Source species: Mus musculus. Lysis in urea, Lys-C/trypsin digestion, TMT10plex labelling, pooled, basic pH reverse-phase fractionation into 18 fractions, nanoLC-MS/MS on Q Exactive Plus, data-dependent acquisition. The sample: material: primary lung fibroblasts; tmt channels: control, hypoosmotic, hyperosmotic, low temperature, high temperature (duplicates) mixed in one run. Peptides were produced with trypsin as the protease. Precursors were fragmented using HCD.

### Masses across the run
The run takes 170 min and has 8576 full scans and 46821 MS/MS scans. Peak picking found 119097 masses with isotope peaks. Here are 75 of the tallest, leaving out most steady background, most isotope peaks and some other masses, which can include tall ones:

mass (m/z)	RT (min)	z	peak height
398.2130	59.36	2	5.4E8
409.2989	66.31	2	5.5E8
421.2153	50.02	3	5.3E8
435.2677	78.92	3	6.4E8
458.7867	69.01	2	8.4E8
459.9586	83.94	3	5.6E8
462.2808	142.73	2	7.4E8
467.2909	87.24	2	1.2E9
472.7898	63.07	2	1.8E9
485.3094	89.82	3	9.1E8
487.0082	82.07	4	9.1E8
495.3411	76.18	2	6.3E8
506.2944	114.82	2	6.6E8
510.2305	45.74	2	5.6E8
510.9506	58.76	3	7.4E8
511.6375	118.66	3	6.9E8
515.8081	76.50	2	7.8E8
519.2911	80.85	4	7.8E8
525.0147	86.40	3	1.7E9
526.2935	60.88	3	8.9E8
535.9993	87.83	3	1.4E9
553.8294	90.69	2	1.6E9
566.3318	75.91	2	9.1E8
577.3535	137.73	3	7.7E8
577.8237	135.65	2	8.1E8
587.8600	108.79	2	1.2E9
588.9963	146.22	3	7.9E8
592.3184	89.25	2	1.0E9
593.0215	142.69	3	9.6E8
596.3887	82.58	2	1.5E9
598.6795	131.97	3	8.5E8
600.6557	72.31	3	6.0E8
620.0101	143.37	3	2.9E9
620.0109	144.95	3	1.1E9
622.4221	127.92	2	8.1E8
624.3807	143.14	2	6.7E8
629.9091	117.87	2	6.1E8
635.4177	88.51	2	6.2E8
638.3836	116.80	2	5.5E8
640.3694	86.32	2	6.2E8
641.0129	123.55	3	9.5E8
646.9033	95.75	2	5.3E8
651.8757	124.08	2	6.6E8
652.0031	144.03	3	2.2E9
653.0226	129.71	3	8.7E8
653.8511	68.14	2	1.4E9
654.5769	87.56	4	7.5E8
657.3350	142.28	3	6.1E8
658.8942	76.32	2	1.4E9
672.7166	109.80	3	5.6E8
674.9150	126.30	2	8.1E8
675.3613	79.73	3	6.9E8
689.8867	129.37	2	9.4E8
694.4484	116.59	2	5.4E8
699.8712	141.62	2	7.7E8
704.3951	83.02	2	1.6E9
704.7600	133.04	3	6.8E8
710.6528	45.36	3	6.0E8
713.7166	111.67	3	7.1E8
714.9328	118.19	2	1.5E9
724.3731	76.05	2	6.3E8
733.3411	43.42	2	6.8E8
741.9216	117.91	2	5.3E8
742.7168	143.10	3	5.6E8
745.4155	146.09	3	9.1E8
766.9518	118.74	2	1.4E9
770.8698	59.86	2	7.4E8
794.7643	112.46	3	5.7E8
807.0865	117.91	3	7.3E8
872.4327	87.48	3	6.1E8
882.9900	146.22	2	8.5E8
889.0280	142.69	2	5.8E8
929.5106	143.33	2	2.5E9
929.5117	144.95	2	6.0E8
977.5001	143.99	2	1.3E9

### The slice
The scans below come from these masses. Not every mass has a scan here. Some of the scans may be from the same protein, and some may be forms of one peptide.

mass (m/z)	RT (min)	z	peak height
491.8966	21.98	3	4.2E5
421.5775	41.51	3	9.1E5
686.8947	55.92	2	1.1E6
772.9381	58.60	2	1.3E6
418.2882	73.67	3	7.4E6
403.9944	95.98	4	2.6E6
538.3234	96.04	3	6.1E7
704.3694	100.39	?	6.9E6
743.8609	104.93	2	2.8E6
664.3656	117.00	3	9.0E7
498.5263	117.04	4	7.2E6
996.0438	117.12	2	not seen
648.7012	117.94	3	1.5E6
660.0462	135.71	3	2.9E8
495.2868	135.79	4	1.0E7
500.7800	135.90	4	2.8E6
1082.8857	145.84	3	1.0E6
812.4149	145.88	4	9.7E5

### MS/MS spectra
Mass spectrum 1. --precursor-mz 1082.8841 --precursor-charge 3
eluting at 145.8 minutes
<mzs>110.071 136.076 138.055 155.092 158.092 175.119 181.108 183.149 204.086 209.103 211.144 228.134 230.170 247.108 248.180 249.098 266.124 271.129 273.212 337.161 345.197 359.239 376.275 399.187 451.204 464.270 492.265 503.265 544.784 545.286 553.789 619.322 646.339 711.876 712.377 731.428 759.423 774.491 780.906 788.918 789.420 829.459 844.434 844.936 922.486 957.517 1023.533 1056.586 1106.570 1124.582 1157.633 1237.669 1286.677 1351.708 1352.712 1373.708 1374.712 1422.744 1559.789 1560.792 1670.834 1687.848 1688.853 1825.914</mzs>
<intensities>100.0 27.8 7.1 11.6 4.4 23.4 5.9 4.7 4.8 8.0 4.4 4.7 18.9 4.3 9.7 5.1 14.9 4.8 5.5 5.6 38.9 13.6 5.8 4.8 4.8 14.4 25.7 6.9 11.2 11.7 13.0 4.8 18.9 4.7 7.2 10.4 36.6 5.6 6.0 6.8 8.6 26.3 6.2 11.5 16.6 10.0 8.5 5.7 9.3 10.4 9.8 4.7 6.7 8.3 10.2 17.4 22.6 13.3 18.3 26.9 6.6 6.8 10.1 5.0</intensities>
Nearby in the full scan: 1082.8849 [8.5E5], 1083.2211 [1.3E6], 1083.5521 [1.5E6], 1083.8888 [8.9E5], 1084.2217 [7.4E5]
Putative IDs:
1. (+229.16)-DFPGIYTTINAHQWSETVQPIMEALR [near certain, 99%]
From: COP9 signalosome complex subunit 8 (Cops8, Q8VBV7)
Peak labels: y1 at 175.119, y3 at 359.239, y5 at 619.322, y7 at 829.459, y8 at 957.517, y9 at 1056.586, y10 at 1157.633, y11 at 1286.677, y12 at 1373.708, b1 at 345.197, b2 at 492.265, b4 at 646.339, b5 at 759.423, b6 at 922.486, b7 at 1023.533, b8 at 1124.582, b9 at 1237.669, b10 at 1351.708, b11 at 1422.744, b12 at 1559.789, b13 at 1687.848, b13(2+) at 844.434, y1-NH3 at 158.092, b8-H2O at 1106.570, b13-NH3 at 1670.834, a2 at 464.270, a5 at 731.428, internal AH-CO at 181.108, internal PI-CO at 183.149, internal AH at 209.103, internal PI at 211.144, internal IN at 228.134, internal HQ at 266.124, internal AHQ at 337.161, internal NAHQ at 451.204, immonium H at 110.071, immonium Y at 136.076, whole tag at 230.170, b13(2+)+i at 844.936, b10+i at 1352.712, y12+i at 1374.712, b12+i at 1560.792, b13+i at 1688.853

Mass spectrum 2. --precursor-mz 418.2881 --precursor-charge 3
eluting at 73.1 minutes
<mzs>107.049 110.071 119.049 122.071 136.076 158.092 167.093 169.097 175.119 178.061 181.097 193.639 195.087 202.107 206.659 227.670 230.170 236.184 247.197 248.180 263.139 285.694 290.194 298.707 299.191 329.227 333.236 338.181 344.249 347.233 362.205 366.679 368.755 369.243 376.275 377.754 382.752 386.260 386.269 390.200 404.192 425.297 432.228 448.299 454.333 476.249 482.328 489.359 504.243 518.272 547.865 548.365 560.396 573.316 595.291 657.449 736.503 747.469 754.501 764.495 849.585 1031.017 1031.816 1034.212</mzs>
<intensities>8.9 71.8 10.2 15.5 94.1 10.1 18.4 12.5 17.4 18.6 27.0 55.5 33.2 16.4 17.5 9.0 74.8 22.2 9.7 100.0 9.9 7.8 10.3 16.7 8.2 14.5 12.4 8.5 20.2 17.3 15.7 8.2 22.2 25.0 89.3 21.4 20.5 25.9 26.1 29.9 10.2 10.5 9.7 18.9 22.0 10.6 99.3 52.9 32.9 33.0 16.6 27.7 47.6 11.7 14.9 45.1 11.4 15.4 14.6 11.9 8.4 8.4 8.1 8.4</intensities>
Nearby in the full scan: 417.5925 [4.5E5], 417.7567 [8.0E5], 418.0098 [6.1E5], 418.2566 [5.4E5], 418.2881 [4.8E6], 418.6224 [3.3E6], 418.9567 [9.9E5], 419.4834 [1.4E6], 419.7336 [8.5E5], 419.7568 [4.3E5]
Putative IDs:
1. (+229.16)-RIPPAIK(+229.16) [near certain, 99%]
From: COP9 signalosome complex subunit 8 (Cops8, Q8VBV7)
Peak labels: y1 at 376.275, y2 at 489.359, y3 at 560.396, y4 at 657.449, y4(2+) at 329.227, y5 at 754.501, y5(2+) at 377.754, b1 at 386.269, b1(2+) at 193.639, b3(2+) at 298.707, b4(2+) at 347.233, b5 at 764.495, b5(2+) at 382.752, y5-NH3(2+) at 369.243, b2-NH3 at 482.328, b3-NH3(2+) at 290.194, b5-NH3 at 747.469, a5 at 736.503, whole tag at 230.170

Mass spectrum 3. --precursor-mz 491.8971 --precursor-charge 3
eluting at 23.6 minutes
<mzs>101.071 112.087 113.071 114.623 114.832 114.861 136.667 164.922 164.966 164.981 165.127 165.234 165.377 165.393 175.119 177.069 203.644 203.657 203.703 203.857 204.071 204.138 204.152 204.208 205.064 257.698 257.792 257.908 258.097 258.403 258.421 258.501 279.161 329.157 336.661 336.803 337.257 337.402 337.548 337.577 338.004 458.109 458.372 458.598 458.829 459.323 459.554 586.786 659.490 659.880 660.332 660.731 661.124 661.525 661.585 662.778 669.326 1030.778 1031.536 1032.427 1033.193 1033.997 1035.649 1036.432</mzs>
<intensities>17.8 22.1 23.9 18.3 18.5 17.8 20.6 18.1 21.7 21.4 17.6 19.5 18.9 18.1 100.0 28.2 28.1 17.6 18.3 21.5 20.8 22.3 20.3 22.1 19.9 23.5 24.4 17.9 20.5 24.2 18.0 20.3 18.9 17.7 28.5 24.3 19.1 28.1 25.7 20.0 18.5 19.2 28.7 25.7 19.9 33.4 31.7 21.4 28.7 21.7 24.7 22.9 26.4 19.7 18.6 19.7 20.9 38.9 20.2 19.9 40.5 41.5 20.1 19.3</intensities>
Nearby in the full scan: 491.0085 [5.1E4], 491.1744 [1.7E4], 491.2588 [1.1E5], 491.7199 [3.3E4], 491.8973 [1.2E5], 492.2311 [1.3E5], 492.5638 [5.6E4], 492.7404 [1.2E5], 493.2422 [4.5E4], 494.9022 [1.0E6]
Putative IDs: no confident match

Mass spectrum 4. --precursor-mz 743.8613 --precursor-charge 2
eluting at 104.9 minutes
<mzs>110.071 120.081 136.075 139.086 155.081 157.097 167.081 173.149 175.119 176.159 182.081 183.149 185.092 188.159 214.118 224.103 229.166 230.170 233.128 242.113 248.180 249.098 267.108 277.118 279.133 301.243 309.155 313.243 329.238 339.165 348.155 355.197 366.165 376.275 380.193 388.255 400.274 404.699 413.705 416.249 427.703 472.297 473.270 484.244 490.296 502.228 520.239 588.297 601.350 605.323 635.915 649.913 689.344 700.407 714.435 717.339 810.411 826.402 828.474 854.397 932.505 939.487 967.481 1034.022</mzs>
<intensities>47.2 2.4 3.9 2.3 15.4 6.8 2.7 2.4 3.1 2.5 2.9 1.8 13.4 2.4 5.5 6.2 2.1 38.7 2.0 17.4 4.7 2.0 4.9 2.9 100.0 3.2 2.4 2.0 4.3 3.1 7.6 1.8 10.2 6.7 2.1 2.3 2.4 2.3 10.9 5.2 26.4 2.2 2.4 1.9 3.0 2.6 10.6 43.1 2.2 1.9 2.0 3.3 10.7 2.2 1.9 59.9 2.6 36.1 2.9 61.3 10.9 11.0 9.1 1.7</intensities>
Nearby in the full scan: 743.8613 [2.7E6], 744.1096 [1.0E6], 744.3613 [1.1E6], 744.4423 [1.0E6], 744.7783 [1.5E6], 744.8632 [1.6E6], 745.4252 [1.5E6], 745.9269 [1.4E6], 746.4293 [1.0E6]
Putative IDs:
1. (+229.16)-WGDEHIPGSPY [near certain, 99%]
From: Filamin-A (Flna, Q8BTM8)
Peak labels: y1 at 182.081, y2 at 279.133, y3 at 366.165, y5 at 520.239, b1 at 416.249, b2 at 473.270, b3 at 588.297, b4 at 717.339, b5 at 854.397, b5(2+) at 427.703, b6 at 967.481, b6(2+) at 484.244, y3-H2O at 348.155, y5-H2O at 502.228, a1 at 388.255, a4 at 689.344, a5 at 826.402, a6 at 939.487, internal PG at 155.081, internal SP-CO at 157.097, internal SP-H2O at 167.081, internal SP at 185.092, internal PGS-H2O at 224.103, internal PGS at 242.113, internal EH-H2O at 249.098, internal EH at 267.108, internal PGSP at 339.165, internal IPGS at 355.197, internal EHI at 380.193, immonium H at 110.071, immonium Y at 136.075, whole tag at 230.170

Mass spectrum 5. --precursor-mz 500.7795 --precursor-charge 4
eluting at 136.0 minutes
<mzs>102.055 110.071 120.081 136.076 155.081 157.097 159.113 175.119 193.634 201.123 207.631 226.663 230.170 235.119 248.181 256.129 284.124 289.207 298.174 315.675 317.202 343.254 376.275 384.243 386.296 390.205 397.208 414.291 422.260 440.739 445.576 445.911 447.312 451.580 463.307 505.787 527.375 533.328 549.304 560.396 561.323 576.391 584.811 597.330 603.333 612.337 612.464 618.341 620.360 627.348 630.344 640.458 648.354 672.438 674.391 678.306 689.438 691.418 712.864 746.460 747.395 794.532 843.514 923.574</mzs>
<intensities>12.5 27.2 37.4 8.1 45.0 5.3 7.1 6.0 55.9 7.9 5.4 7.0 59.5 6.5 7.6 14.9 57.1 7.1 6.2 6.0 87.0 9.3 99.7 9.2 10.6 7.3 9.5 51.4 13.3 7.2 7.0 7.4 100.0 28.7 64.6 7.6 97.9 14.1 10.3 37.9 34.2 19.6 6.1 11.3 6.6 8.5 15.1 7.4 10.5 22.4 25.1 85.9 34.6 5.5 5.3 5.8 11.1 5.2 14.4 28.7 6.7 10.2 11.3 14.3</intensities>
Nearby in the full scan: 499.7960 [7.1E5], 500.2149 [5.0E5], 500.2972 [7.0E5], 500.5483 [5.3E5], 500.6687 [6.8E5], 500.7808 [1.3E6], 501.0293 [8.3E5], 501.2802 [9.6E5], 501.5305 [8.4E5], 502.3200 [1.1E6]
Putative IDs:
1. (+229.16)-SPFSVGVSPSLDLSK(+229.16) and a sodium ion in place of a proton (+21.982 Da), position not fixed by the fragments [very likely, 90%]
From: Filamin-A (Flna, Q8BTM8)
Peak labels: y1 at 376.275, y2 at 463.307, y3 at 576.391, y7(2+) at 505.787, y8(2+) at 549.304, y10(2+) at 627.348, b1 at 317.202, b3 at 561.323, b4 at 648.354, y10-H2O(2+) at 618.341, b4-H2O at 630.344, a1 at 289.207, a3 at 533.328, a4 at 620.360, internal PSL at 298.174, immonium F at 120.081, whole tag at 230.170

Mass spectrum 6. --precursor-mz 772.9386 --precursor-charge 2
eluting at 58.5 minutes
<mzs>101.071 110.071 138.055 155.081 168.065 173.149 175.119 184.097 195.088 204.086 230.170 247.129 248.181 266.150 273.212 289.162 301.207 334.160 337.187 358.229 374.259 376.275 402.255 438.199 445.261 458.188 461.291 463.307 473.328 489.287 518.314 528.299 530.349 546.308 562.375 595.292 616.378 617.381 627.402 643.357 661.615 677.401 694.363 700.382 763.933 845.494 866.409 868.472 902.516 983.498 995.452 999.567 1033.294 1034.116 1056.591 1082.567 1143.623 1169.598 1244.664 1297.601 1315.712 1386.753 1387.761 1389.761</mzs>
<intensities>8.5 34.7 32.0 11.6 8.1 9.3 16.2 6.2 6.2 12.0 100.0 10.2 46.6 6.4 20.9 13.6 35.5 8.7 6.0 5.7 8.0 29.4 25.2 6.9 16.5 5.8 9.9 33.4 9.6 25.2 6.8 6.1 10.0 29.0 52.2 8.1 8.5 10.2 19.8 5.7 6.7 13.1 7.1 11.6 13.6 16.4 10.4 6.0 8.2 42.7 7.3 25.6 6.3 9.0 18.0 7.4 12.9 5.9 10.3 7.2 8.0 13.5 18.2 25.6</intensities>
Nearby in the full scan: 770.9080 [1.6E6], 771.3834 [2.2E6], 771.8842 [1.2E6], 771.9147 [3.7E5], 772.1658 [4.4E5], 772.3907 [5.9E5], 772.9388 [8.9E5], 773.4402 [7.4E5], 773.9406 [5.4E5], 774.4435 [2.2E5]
Putative IDs:
1. (+229.16)-ATSGPGPADVSK(+229.16) [near certain, 99%]
From: Filamin-A (Flna, Q8BTM8)
Peak labels: y1 at 376.275, y2 at 463.307, y3 at 562.375, y4 at 677.401, y6 at 845.494, y7 at 902.516, y8 at 999.567, y9 at 1056.591, y10 at 1143.623, y11 at 1244.664, b1 at 301.207, b2 at 402.255, b3 at 489.287, b4 at 546.308, b5 at 643.357, b6 at 700.382, b8 at 868.472, b9 at 983.498, b10 at 1082.567, b11 at 1169.598, b4-H2O at 528.299, a1 at 273.212, a2 at 374.259, a3 at 461.291, a4 at 518.314, prec-H2O(2+) at 763.933, internal GP at 155.081, internal PGPAD at 438.199, whole tag at 230.170

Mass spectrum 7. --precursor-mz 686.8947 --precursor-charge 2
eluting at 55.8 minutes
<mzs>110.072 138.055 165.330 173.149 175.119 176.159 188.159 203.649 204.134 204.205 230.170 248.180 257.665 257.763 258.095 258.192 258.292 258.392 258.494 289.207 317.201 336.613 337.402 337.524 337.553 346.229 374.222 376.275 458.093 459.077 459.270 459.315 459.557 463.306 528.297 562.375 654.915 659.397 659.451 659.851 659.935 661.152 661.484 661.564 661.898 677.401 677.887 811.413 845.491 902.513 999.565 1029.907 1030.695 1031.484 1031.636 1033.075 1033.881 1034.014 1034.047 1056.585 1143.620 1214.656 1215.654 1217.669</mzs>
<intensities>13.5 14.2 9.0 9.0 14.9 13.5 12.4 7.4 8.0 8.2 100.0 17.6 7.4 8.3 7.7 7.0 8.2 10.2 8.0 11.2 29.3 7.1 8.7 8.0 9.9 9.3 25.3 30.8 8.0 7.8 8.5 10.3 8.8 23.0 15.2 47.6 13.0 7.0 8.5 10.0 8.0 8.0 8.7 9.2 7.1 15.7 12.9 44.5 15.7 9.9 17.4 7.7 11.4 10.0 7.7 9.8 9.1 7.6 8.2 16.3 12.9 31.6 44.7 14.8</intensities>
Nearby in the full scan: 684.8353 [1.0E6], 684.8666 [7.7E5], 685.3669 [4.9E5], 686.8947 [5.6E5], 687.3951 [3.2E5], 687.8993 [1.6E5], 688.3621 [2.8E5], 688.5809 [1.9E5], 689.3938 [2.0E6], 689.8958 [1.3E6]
Against scan 6, the neutral mass is about 172.09 Da lighter. The peaks in common include scan 6's y1, y2, y3, y4, y6, y7, y8 and y9. Moved by the same mass: that scan's b3 to 317.201 (b1 here), b4 to 374.222 (b2 here), b6 to 528.297 (b4 here), b9 to 811.413 (b7 here).
Putative IDs:
1. (+229.16)-SGPGPADVSK(+229.16) [near certain, 99%]
From: Filamin-A (Flna, Q8BTM8)
Peak labels: y1 at 376.275, y2 at 463.306, y3 at 562.375, y4 at 677.401, y6 at 845.491, y7 at 902.513, y8 at 999.565, y9 at 1056.585, b1 at 317.201, b2 at 374.222, b4 at 528.297, b7 at 811.413, y4-H2O at 659.397, a1 at 289.207, a2 at 346.229, prec-H2O(2+) at 677.887, whole tag at 230.170

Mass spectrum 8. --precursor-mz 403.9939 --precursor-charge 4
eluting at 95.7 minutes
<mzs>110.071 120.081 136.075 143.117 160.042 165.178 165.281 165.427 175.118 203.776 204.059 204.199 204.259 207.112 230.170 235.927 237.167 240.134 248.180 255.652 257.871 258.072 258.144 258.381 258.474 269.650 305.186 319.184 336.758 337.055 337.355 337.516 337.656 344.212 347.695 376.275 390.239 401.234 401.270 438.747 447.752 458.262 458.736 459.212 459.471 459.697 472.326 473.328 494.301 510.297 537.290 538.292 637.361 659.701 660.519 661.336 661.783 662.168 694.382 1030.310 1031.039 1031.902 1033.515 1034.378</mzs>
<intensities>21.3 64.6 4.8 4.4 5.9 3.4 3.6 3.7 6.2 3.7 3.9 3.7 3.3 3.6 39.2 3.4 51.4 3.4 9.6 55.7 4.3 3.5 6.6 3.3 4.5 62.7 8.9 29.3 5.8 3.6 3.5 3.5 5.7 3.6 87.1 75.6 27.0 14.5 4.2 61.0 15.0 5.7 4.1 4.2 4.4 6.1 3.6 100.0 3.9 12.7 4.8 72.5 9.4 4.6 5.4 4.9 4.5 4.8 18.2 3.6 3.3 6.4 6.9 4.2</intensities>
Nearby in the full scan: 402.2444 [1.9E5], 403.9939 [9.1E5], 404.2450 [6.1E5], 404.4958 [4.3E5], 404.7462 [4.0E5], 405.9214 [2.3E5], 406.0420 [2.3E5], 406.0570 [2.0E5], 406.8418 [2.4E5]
Putative IDs:
1. (+229.16)-NGHVGISFVPK(+229.16) [near certain, 99%]
From: Filamin-A (Flna, Q8BTM8)
Peak labels: y1 at 376.275, y2 at 473.328, y2(2+) at 237.167, b1 at 344.212, b2 at 401.234, b3 at 538.292, b3(2+) at 269.650, b4 at 637.361, b4(2+) at 319.184, b5 at 694.382, b5(2+) at 347.695, b7(2+) at 447.752, b7-H2O(2+) at 438.747, a3 at 510.297, internal GIS-H2O at 240.134, internal GIS at 258.144, immonium H at 110.071, immonium F at 120.081, whole tag at 230.170

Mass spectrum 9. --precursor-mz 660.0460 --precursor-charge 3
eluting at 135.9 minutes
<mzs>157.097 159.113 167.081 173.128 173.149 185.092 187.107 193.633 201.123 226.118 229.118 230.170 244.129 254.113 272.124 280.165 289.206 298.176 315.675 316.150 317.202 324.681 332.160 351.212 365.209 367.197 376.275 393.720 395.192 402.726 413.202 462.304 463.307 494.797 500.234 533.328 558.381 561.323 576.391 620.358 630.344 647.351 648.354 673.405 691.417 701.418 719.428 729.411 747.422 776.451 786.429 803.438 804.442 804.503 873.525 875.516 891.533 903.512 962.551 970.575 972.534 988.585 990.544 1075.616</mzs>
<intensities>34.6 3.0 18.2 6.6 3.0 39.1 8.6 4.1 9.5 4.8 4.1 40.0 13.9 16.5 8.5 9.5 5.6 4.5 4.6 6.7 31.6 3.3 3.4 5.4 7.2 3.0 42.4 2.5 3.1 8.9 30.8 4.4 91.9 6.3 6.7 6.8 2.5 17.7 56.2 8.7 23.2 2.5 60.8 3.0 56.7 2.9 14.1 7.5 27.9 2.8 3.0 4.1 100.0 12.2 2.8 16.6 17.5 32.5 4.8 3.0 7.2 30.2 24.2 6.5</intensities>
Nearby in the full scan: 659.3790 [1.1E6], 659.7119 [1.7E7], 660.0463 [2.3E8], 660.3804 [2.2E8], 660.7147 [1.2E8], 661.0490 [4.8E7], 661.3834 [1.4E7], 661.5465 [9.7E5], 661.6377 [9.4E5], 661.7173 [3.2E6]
Compared with scan 5, the neutral mass is about 21.97 Da lighter. The peaks in common include that scan's b1, b3, b4, y1, y2 and y3. Shifted by that mass, divided by the ion's charge: scan 5's y7(2+) to 494.797.
Putative IDs:
1. (+229.16)-SPFSVGVSPSLDLSK(+229.16) [near certain, 99%]
From: Filamin-A (Flna, Q8BTM8)
Peak labels: y1 at 376.275, y2 at 463.307, y3 at 576.391, y4 at 691.417, y5 at 804.503, y6 at 891.533, y7 at 988.585, y7(2+) at 494.797, y8 at 1075.616, b1 at 317.202, b3 at 561.323, b4 at 648.354, b5 at 747.422, b6 at 804.442, b7 at 903.512, b8 at 990.544, y3-H2O at 558.381, y4-H2O at 673.405, y6-H2O at 873.525, y7-H2O at 970.575, b4-H2O at 630.344, b5-H2O at 729.411, b6-H2O at 786.429, b8-H2O at 972.534, a1 at 289.206, a3 at 533.328, a4 at 620.358, a5 at 719.428, a6 at 776.451, a7 at 875.516, a8 at 962.551, internal VG at 157.097, internal SV-CO at 159.113, internal SP-H2O at 167.081, internal SL-CO at 173.128, internal SP at 185.092, internal SV at 187.107, internal SL at 201.123, internal SVG-H2O at 226.118, internal LD at 229.118, internal SVG at 244.129, internal SPS-H2O at 254.113, internal SPS at 272.124, internal PSL-H2O at 280.165, internal PSL at 298.176, internal SLD at 316.150, internal PFS at 332.160, internal PSLD at 413.202, whole tag at 230.170

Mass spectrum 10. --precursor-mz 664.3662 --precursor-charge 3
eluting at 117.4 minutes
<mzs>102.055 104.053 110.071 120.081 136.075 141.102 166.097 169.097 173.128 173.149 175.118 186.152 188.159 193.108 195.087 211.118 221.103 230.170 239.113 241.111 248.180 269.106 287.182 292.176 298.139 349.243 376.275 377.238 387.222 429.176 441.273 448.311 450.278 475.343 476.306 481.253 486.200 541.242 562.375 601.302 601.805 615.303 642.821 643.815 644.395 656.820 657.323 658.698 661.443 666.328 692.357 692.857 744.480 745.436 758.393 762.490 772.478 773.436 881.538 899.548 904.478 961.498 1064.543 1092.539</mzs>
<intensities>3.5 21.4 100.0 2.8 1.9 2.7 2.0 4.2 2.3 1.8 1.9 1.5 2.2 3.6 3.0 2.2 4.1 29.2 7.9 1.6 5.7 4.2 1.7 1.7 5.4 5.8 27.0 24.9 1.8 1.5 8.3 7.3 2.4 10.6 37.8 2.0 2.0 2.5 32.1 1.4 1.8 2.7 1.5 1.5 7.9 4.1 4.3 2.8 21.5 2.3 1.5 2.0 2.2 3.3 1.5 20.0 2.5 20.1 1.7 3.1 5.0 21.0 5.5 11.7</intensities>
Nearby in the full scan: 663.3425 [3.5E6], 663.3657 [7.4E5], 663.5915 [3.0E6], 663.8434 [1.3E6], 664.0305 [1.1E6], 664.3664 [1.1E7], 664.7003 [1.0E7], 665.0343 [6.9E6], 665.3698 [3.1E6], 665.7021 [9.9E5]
Putative IDs:
1. (+229.16)-FVPAEMGMHTVSVK(+229.16) [near certain, 99%]
From: Filamin-A (Flna, Q8BTM8)
Peak labels: y1 at 376.275, y2 at 475.343, y3 at 562.375, y4 at 661.443, y5 at 762.490, y6 at 899.548, y6(2+) at 450.278, y12(2+) at 758.393, b1 at 377.238, b2 at 476.306, b4 at 644.395, b5 at 773.436, b6 at 904.478, b7 at 961.498, b8 at 1092.539, b9(2+) at 615.303, y5-H2O at 744.480, y6-H2O at 881.538, y6-H2O(2+) at 441.273, b10-H2O(2+) at 656.820, a1 at 349.243, a2 at 448.311, a8 at 1064.543, internal PA-CO at 141.102, internal PA at 169.097, internal HT-CO at 211.118, internal HT-H2O at 221.103, internal HT at 239.113, internal MH-CO at 241.111, internal MH at 269.106, internal PAE at 298.139, internal TVSV at 387.222, internal PAEM at 429.176, internal PAEMG at 486.200, immonium E at 102.055, immonium M at 104.053, immonium H at 110.071, immonium F at 120.081, whole tag at 230.170, b10-H2O(2+)+i at 657.323

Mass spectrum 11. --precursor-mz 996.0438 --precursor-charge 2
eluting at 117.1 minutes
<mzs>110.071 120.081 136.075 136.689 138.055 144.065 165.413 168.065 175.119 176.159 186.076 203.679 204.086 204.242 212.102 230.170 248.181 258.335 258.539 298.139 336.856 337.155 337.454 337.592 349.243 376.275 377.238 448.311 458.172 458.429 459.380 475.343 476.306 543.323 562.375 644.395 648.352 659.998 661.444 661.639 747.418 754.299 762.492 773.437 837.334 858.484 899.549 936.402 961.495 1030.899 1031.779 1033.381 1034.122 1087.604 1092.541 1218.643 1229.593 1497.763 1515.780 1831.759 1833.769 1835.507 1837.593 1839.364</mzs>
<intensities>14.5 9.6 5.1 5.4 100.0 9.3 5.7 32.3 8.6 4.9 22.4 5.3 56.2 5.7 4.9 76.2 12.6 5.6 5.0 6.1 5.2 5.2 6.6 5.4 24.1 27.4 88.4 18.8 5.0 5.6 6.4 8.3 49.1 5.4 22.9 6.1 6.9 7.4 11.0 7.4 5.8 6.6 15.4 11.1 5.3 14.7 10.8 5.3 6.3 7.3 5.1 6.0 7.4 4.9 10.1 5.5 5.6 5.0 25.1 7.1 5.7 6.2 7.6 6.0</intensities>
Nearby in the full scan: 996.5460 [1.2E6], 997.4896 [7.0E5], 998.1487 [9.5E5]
Same neutral mass as scan 10, at another charge and at about the same time. Shared peaks include that scan's b7, b8, y1, y2, y3, y4, y5 and y6.
Putative IDs:
1. (+229.16)-FVPAEMGMHTVSVK(+229.16) [near certain, 99%]
From: Filamin-A (Flna, Q8BTM8)
Peak labels: y1 at 376.275, y2 at 475.343, y3 at 562.375, y4 at 661.444, y5 at 762.492, y6 at 899.549, y8 at 1087.604, y9 at 1218.643, y12 at 1515.780, b1 at 377.238, b2 at 476.306, b4 at 644.395, b5 at 773.437, b7 at 961.495, b8 at 1092.541, b9 at 1229.593, y12-H2O at 1497.763, a1 at 349.243, a2 at 448.311, internal PAE at 298.139, immonium H at 110.071, immonium F at 120.081, whole tag at 230.170

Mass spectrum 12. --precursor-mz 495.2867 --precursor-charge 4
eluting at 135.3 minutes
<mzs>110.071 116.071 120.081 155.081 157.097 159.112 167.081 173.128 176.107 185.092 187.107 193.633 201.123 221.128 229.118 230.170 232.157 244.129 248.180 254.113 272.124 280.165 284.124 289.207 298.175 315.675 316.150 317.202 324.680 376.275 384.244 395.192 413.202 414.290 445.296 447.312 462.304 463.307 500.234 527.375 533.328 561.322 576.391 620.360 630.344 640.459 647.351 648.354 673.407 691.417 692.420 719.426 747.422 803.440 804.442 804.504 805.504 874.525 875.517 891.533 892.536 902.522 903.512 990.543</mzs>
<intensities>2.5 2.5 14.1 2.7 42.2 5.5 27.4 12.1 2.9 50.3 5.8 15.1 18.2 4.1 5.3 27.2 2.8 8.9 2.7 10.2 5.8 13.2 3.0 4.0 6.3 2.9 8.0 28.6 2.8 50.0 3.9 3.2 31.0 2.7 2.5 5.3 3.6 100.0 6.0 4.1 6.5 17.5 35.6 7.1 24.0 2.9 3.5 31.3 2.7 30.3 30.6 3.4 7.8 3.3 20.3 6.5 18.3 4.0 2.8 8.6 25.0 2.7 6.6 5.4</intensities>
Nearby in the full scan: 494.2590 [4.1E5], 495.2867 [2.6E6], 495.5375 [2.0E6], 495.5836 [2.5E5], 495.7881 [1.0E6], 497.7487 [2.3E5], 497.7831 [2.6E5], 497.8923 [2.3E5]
The same neutral mass as scan 9, in a different charge state. The peaks in common include scan 9's b7, b8, y1, y2, y3, y4, y5 and y6.
Putative IDs:
1. (+229.16)-SPFSVGVSPSLDLSK(+229.16) [near certain, 99%]
From: Filamin-A (Flna, Q8BTM8)
Peak labels: y1 at 376.275, y2 at 463.307, y2(2+) at 232.157, y3 at 576.391, y4 at 691.417, y5 at 804.504, y6 at 891.533, b1 at 317.202, b3 at 561.322, b4 at 648.354, b5 at 747.422, b6 at 804.442, b7 at 903.512, b8 at 990.543, y2-H2O at 445.296, y4-H2O at 673.407, b4-H2O at 630.344, a1 at 289.207, a3 at 533.328, a4 at 620.360, a5 at 719.426, a7 at 875.517, internal VG at 157.097, internal SV-CO at 159.112, internal SP-H2O at 167.081, internal SL-CO at 173.128, internal SP at 185.092, internal SV at 187.107, internal SL at 201.123, internal LD at 229.118, internal SVG at 244.129, internal SPS-H2O at 254.113, internal SPS at 272.124, internal PSL-H2O at 280.165, internal PSL at 298.175, internal SLD at 316.150, internal PSLD at 413.202, immonium F at 120.081, whole tag at 230.170

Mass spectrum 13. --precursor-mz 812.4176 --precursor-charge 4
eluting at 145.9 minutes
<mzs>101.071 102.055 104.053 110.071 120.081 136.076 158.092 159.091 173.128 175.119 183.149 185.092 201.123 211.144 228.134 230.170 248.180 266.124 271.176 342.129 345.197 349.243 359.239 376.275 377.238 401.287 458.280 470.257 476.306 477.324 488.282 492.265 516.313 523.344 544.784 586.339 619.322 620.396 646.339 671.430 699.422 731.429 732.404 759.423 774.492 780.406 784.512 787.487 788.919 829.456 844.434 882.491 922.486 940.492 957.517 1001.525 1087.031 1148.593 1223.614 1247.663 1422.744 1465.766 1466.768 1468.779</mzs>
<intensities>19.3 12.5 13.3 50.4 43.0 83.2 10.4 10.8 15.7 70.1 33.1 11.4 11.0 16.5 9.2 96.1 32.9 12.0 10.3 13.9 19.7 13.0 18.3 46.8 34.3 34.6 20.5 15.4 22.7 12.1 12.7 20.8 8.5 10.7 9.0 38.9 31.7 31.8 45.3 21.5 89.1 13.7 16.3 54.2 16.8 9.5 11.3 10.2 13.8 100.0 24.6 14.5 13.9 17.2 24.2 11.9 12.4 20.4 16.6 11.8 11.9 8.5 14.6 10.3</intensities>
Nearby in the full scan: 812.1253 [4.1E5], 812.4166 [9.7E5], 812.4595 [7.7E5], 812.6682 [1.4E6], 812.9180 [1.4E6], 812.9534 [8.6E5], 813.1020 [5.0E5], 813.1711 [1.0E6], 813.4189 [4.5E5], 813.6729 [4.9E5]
Same neutral mass as scan 1, in a different charge state and at about the same time. Shared peaks include scan 1's b6, b11, b13(2+), y1, y3, y5, y7 and y8.
Putative IDs:
1. (+229.16)-DFPGIYTTINAHQWSETVQPIMEALR [near certain, 99%]
From: COP9 signalosome complex subunit 8 (Cops8, Q8VBV7)
Peak labels: y1 at 175.119, y3 at 359.239, y4 at 488.282, y5 at 619.322, y6 at 732.404, y7 at 829.456, y8 at 957.517, b1 at 345.197, b2 at 492.265, b4 at 646.339, b5 at 759.423, b6 at 922.486, b11 at 1422.744, b12(2+) at 780.406, b13(2+) at 844.434, y1-NH3 at 158.092, y2-NH3 at 271.176, y8-NH3 at 940.492, y8-H2O(2+) at 470.257, b17-H2O(2+) at 1087.031, a5 at 731.429, internal TV-CO at 173.128, internal PI-CO at 183.149, internal TV at 201.123, internal PI at 211.144, internal IN at 228.134, internal HQ at 266.124, immonium Q at 101.071, immonium E at 102.055, immonium M at 104.053, immonium H at 110.071, immonium F at 120.081, immonium Y at 136.076, immonium W at 159.091, whole tag at 230.170

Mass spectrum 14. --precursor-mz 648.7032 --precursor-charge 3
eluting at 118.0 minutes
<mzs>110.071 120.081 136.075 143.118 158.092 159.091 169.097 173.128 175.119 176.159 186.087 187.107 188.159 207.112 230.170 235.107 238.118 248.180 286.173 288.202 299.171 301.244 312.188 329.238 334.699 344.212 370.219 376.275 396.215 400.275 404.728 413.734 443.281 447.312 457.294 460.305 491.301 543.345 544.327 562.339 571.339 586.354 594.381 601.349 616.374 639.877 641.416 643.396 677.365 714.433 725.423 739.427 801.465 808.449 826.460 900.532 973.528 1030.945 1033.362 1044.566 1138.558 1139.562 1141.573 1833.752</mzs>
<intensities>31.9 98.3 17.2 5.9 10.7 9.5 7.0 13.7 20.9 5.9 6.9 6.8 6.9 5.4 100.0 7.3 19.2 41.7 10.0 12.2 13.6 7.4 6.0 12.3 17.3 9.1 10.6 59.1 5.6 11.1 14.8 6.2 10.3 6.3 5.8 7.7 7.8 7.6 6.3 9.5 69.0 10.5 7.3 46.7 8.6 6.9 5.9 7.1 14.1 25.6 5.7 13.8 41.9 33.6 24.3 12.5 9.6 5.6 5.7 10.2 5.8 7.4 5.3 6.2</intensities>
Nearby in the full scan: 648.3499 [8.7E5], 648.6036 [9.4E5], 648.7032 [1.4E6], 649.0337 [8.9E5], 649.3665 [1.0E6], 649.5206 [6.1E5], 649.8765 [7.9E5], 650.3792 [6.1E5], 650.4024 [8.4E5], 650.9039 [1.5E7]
Putative IDs:
1. (+229.16)-VNQPASFAVSLN(-17.03)GAK(+229.16) [likely, 70%]
From: Filamin-A (Flna, Q8BTM8), if the peptide is right
Peak labels: y1 at 376.275, y2 at 447.312, y4 at 601.349, y5 at 714.433, y6 at 801.465, y7 at 900.532, b1 at 329.238, b2 at 443.281, b3 at 571.339, b5 at 739.427, b6 at 826.460, b7 at 973.528, b8 at 1044.566, a1 at 301.244, a3 at 543.345, internal PA at 169.097, internal VS at 187.107, internal SF-CO at 207.112, internal SF at 235.107, immonium F at 120.081, whole tag at 230.170

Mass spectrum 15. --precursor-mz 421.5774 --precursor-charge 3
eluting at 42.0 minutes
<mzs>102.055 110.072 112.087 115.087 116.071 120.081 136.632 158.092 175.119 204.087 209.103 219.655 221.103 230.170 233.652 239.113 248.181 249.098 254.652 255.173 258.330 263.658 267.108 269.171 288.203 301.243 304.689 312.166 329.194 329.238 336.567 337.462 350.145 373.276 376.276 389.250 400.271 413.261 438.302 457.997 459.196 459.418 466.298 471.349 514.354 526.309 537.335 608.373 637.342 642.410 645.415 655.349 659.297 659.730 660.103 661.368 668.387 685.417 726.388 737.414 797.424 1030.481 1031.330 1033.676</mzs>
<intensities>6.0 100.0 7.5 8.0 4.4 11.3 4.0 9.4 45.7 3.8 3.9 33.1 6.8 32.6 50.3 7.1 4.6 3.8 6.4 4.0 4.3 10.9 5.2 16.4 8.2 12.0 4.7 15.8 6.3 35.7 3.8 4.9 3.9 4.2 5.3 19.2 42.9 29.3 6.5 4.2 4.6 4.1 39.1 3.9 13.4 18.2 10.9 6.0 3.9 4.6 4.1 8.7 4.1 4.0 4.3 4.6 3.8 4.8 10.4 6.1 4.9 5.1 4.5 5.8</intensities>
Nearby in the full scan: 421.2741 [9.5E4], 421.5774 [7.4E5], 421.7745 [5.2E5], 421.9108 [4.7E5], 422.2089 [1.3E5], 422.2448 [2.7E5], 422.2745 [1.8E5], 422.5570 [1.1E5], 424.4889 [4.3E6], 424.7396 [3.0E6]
Putative IDs:
1. (+229.16)-VHAAEHTLR [near certain, 99%]
From: Ubiquitin-like modifier-activating enzyme 5 (Uba5, Q8VE47)
Peak labels: y1 at 175.119, y2 at 288.203, y3 at 389.250, y4 at 526.309, y4(2+) at 263.658, y5 at 655.349, y6 at 726.388, y7 at 797.424, y8(3+) at 312.166, b1 at 329.238, b2 at 466.298, b2(2+) at 233.652, b3 at 537.335, b3(2+) at 269.171, b4 at 608.373, b4(2+) at 304.689, b5 at 737.414, y1-NH3 at 158.092, y4-H2O(2+) at 254.652, y5-H2O at 637.342, a1 at 301.243, a2 at 438.302, internal HA at 209.103, internal HT-H2O at 221.103, internal HT at 239.113, internal EH-H2O at 249.098, internal EH at 267.108, immonium E at 102.055, immonium H at 110.072, immonium R-NH3 at 112.087, whole tag at 230.170

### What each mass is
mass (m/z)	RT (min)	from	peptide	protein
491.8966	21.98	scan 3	unassigned	-
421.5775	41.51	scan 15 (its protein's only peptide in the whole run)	(+229.16)-VHAAEHTLR	Uba5 (rests on one peptide)
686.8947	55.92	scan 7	(+229.16)-SGPGPADVSK(+229.16)	Flna
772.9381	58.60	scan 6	(+229.16)-ATSGPGPADVSK(+229.16)	Flna
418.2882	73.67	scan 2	(+229.16)-RIPPAIK(+229.16)	Cops8
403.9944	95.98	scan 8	(+229.16)-NGHVGISFVPK(+229.16)	Flna
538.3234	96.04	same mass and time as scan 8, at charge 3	(+229.16)-NGHVGISFVPK(+229.16)	Flna
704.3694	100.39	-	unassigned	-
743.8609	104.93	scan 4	(+229.16)-WGDEHIPGSPY	Flna
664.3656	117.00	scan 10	(+229.16)-FVPAEMGMHTVSVK(+229.16)	Flna
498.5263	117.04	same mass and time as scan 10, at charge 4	(+229.16)-FVPAEMGMHTVSVK(+229.16)	Flna
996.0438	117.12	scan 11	(+229.16)-FVPAEMGMHTVSVK(+229.16)	Flna
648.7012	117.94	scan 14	(+229.16)-VNQPASFAVSLN(-17.03)GAK(+229.16) (uncertain)	Flna, if the peptide is right
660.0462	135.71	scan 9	(+229.16)-SPFSVGVSPSLDLSK(+229.16)	Flna
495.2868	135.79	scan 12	(+229.16)-SPFSVGVSPSLDLSK(+229.16)	Flna
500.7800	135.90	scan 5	(+229.16)-SPFSVGVSPSLDLSK(+229.16) with a sodium ion in place of a proton (+21.982 Da); the site is not settled	Flna
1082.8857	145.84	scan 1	(+229.16)-DFPGIYTTINAHQWSETVQPIMEALR	Cops8
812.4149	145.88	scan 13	(+229.16)-DFPGIYTTINAHQWSETVQPIMEALR	Cops8

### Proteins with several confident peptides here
- Scans 1, 2 and 13: 2 peptides of COP9 signalosome complex subunit 8 (Cops8, Q8VBV7). These scans cover residues 59-65 and 85-110 of its 209 residues.
- Scans 4, 5, 6, 7, 8, 9, 10, 11 and 12: 6 peptides of Filamin-A (Flna, Q8BTM8). These scans cover residues 959-973, 2004-2014, 2202-2215, 2548-2559 and 2632-2642 of its 2647 residues. Scan 14 may belong here too.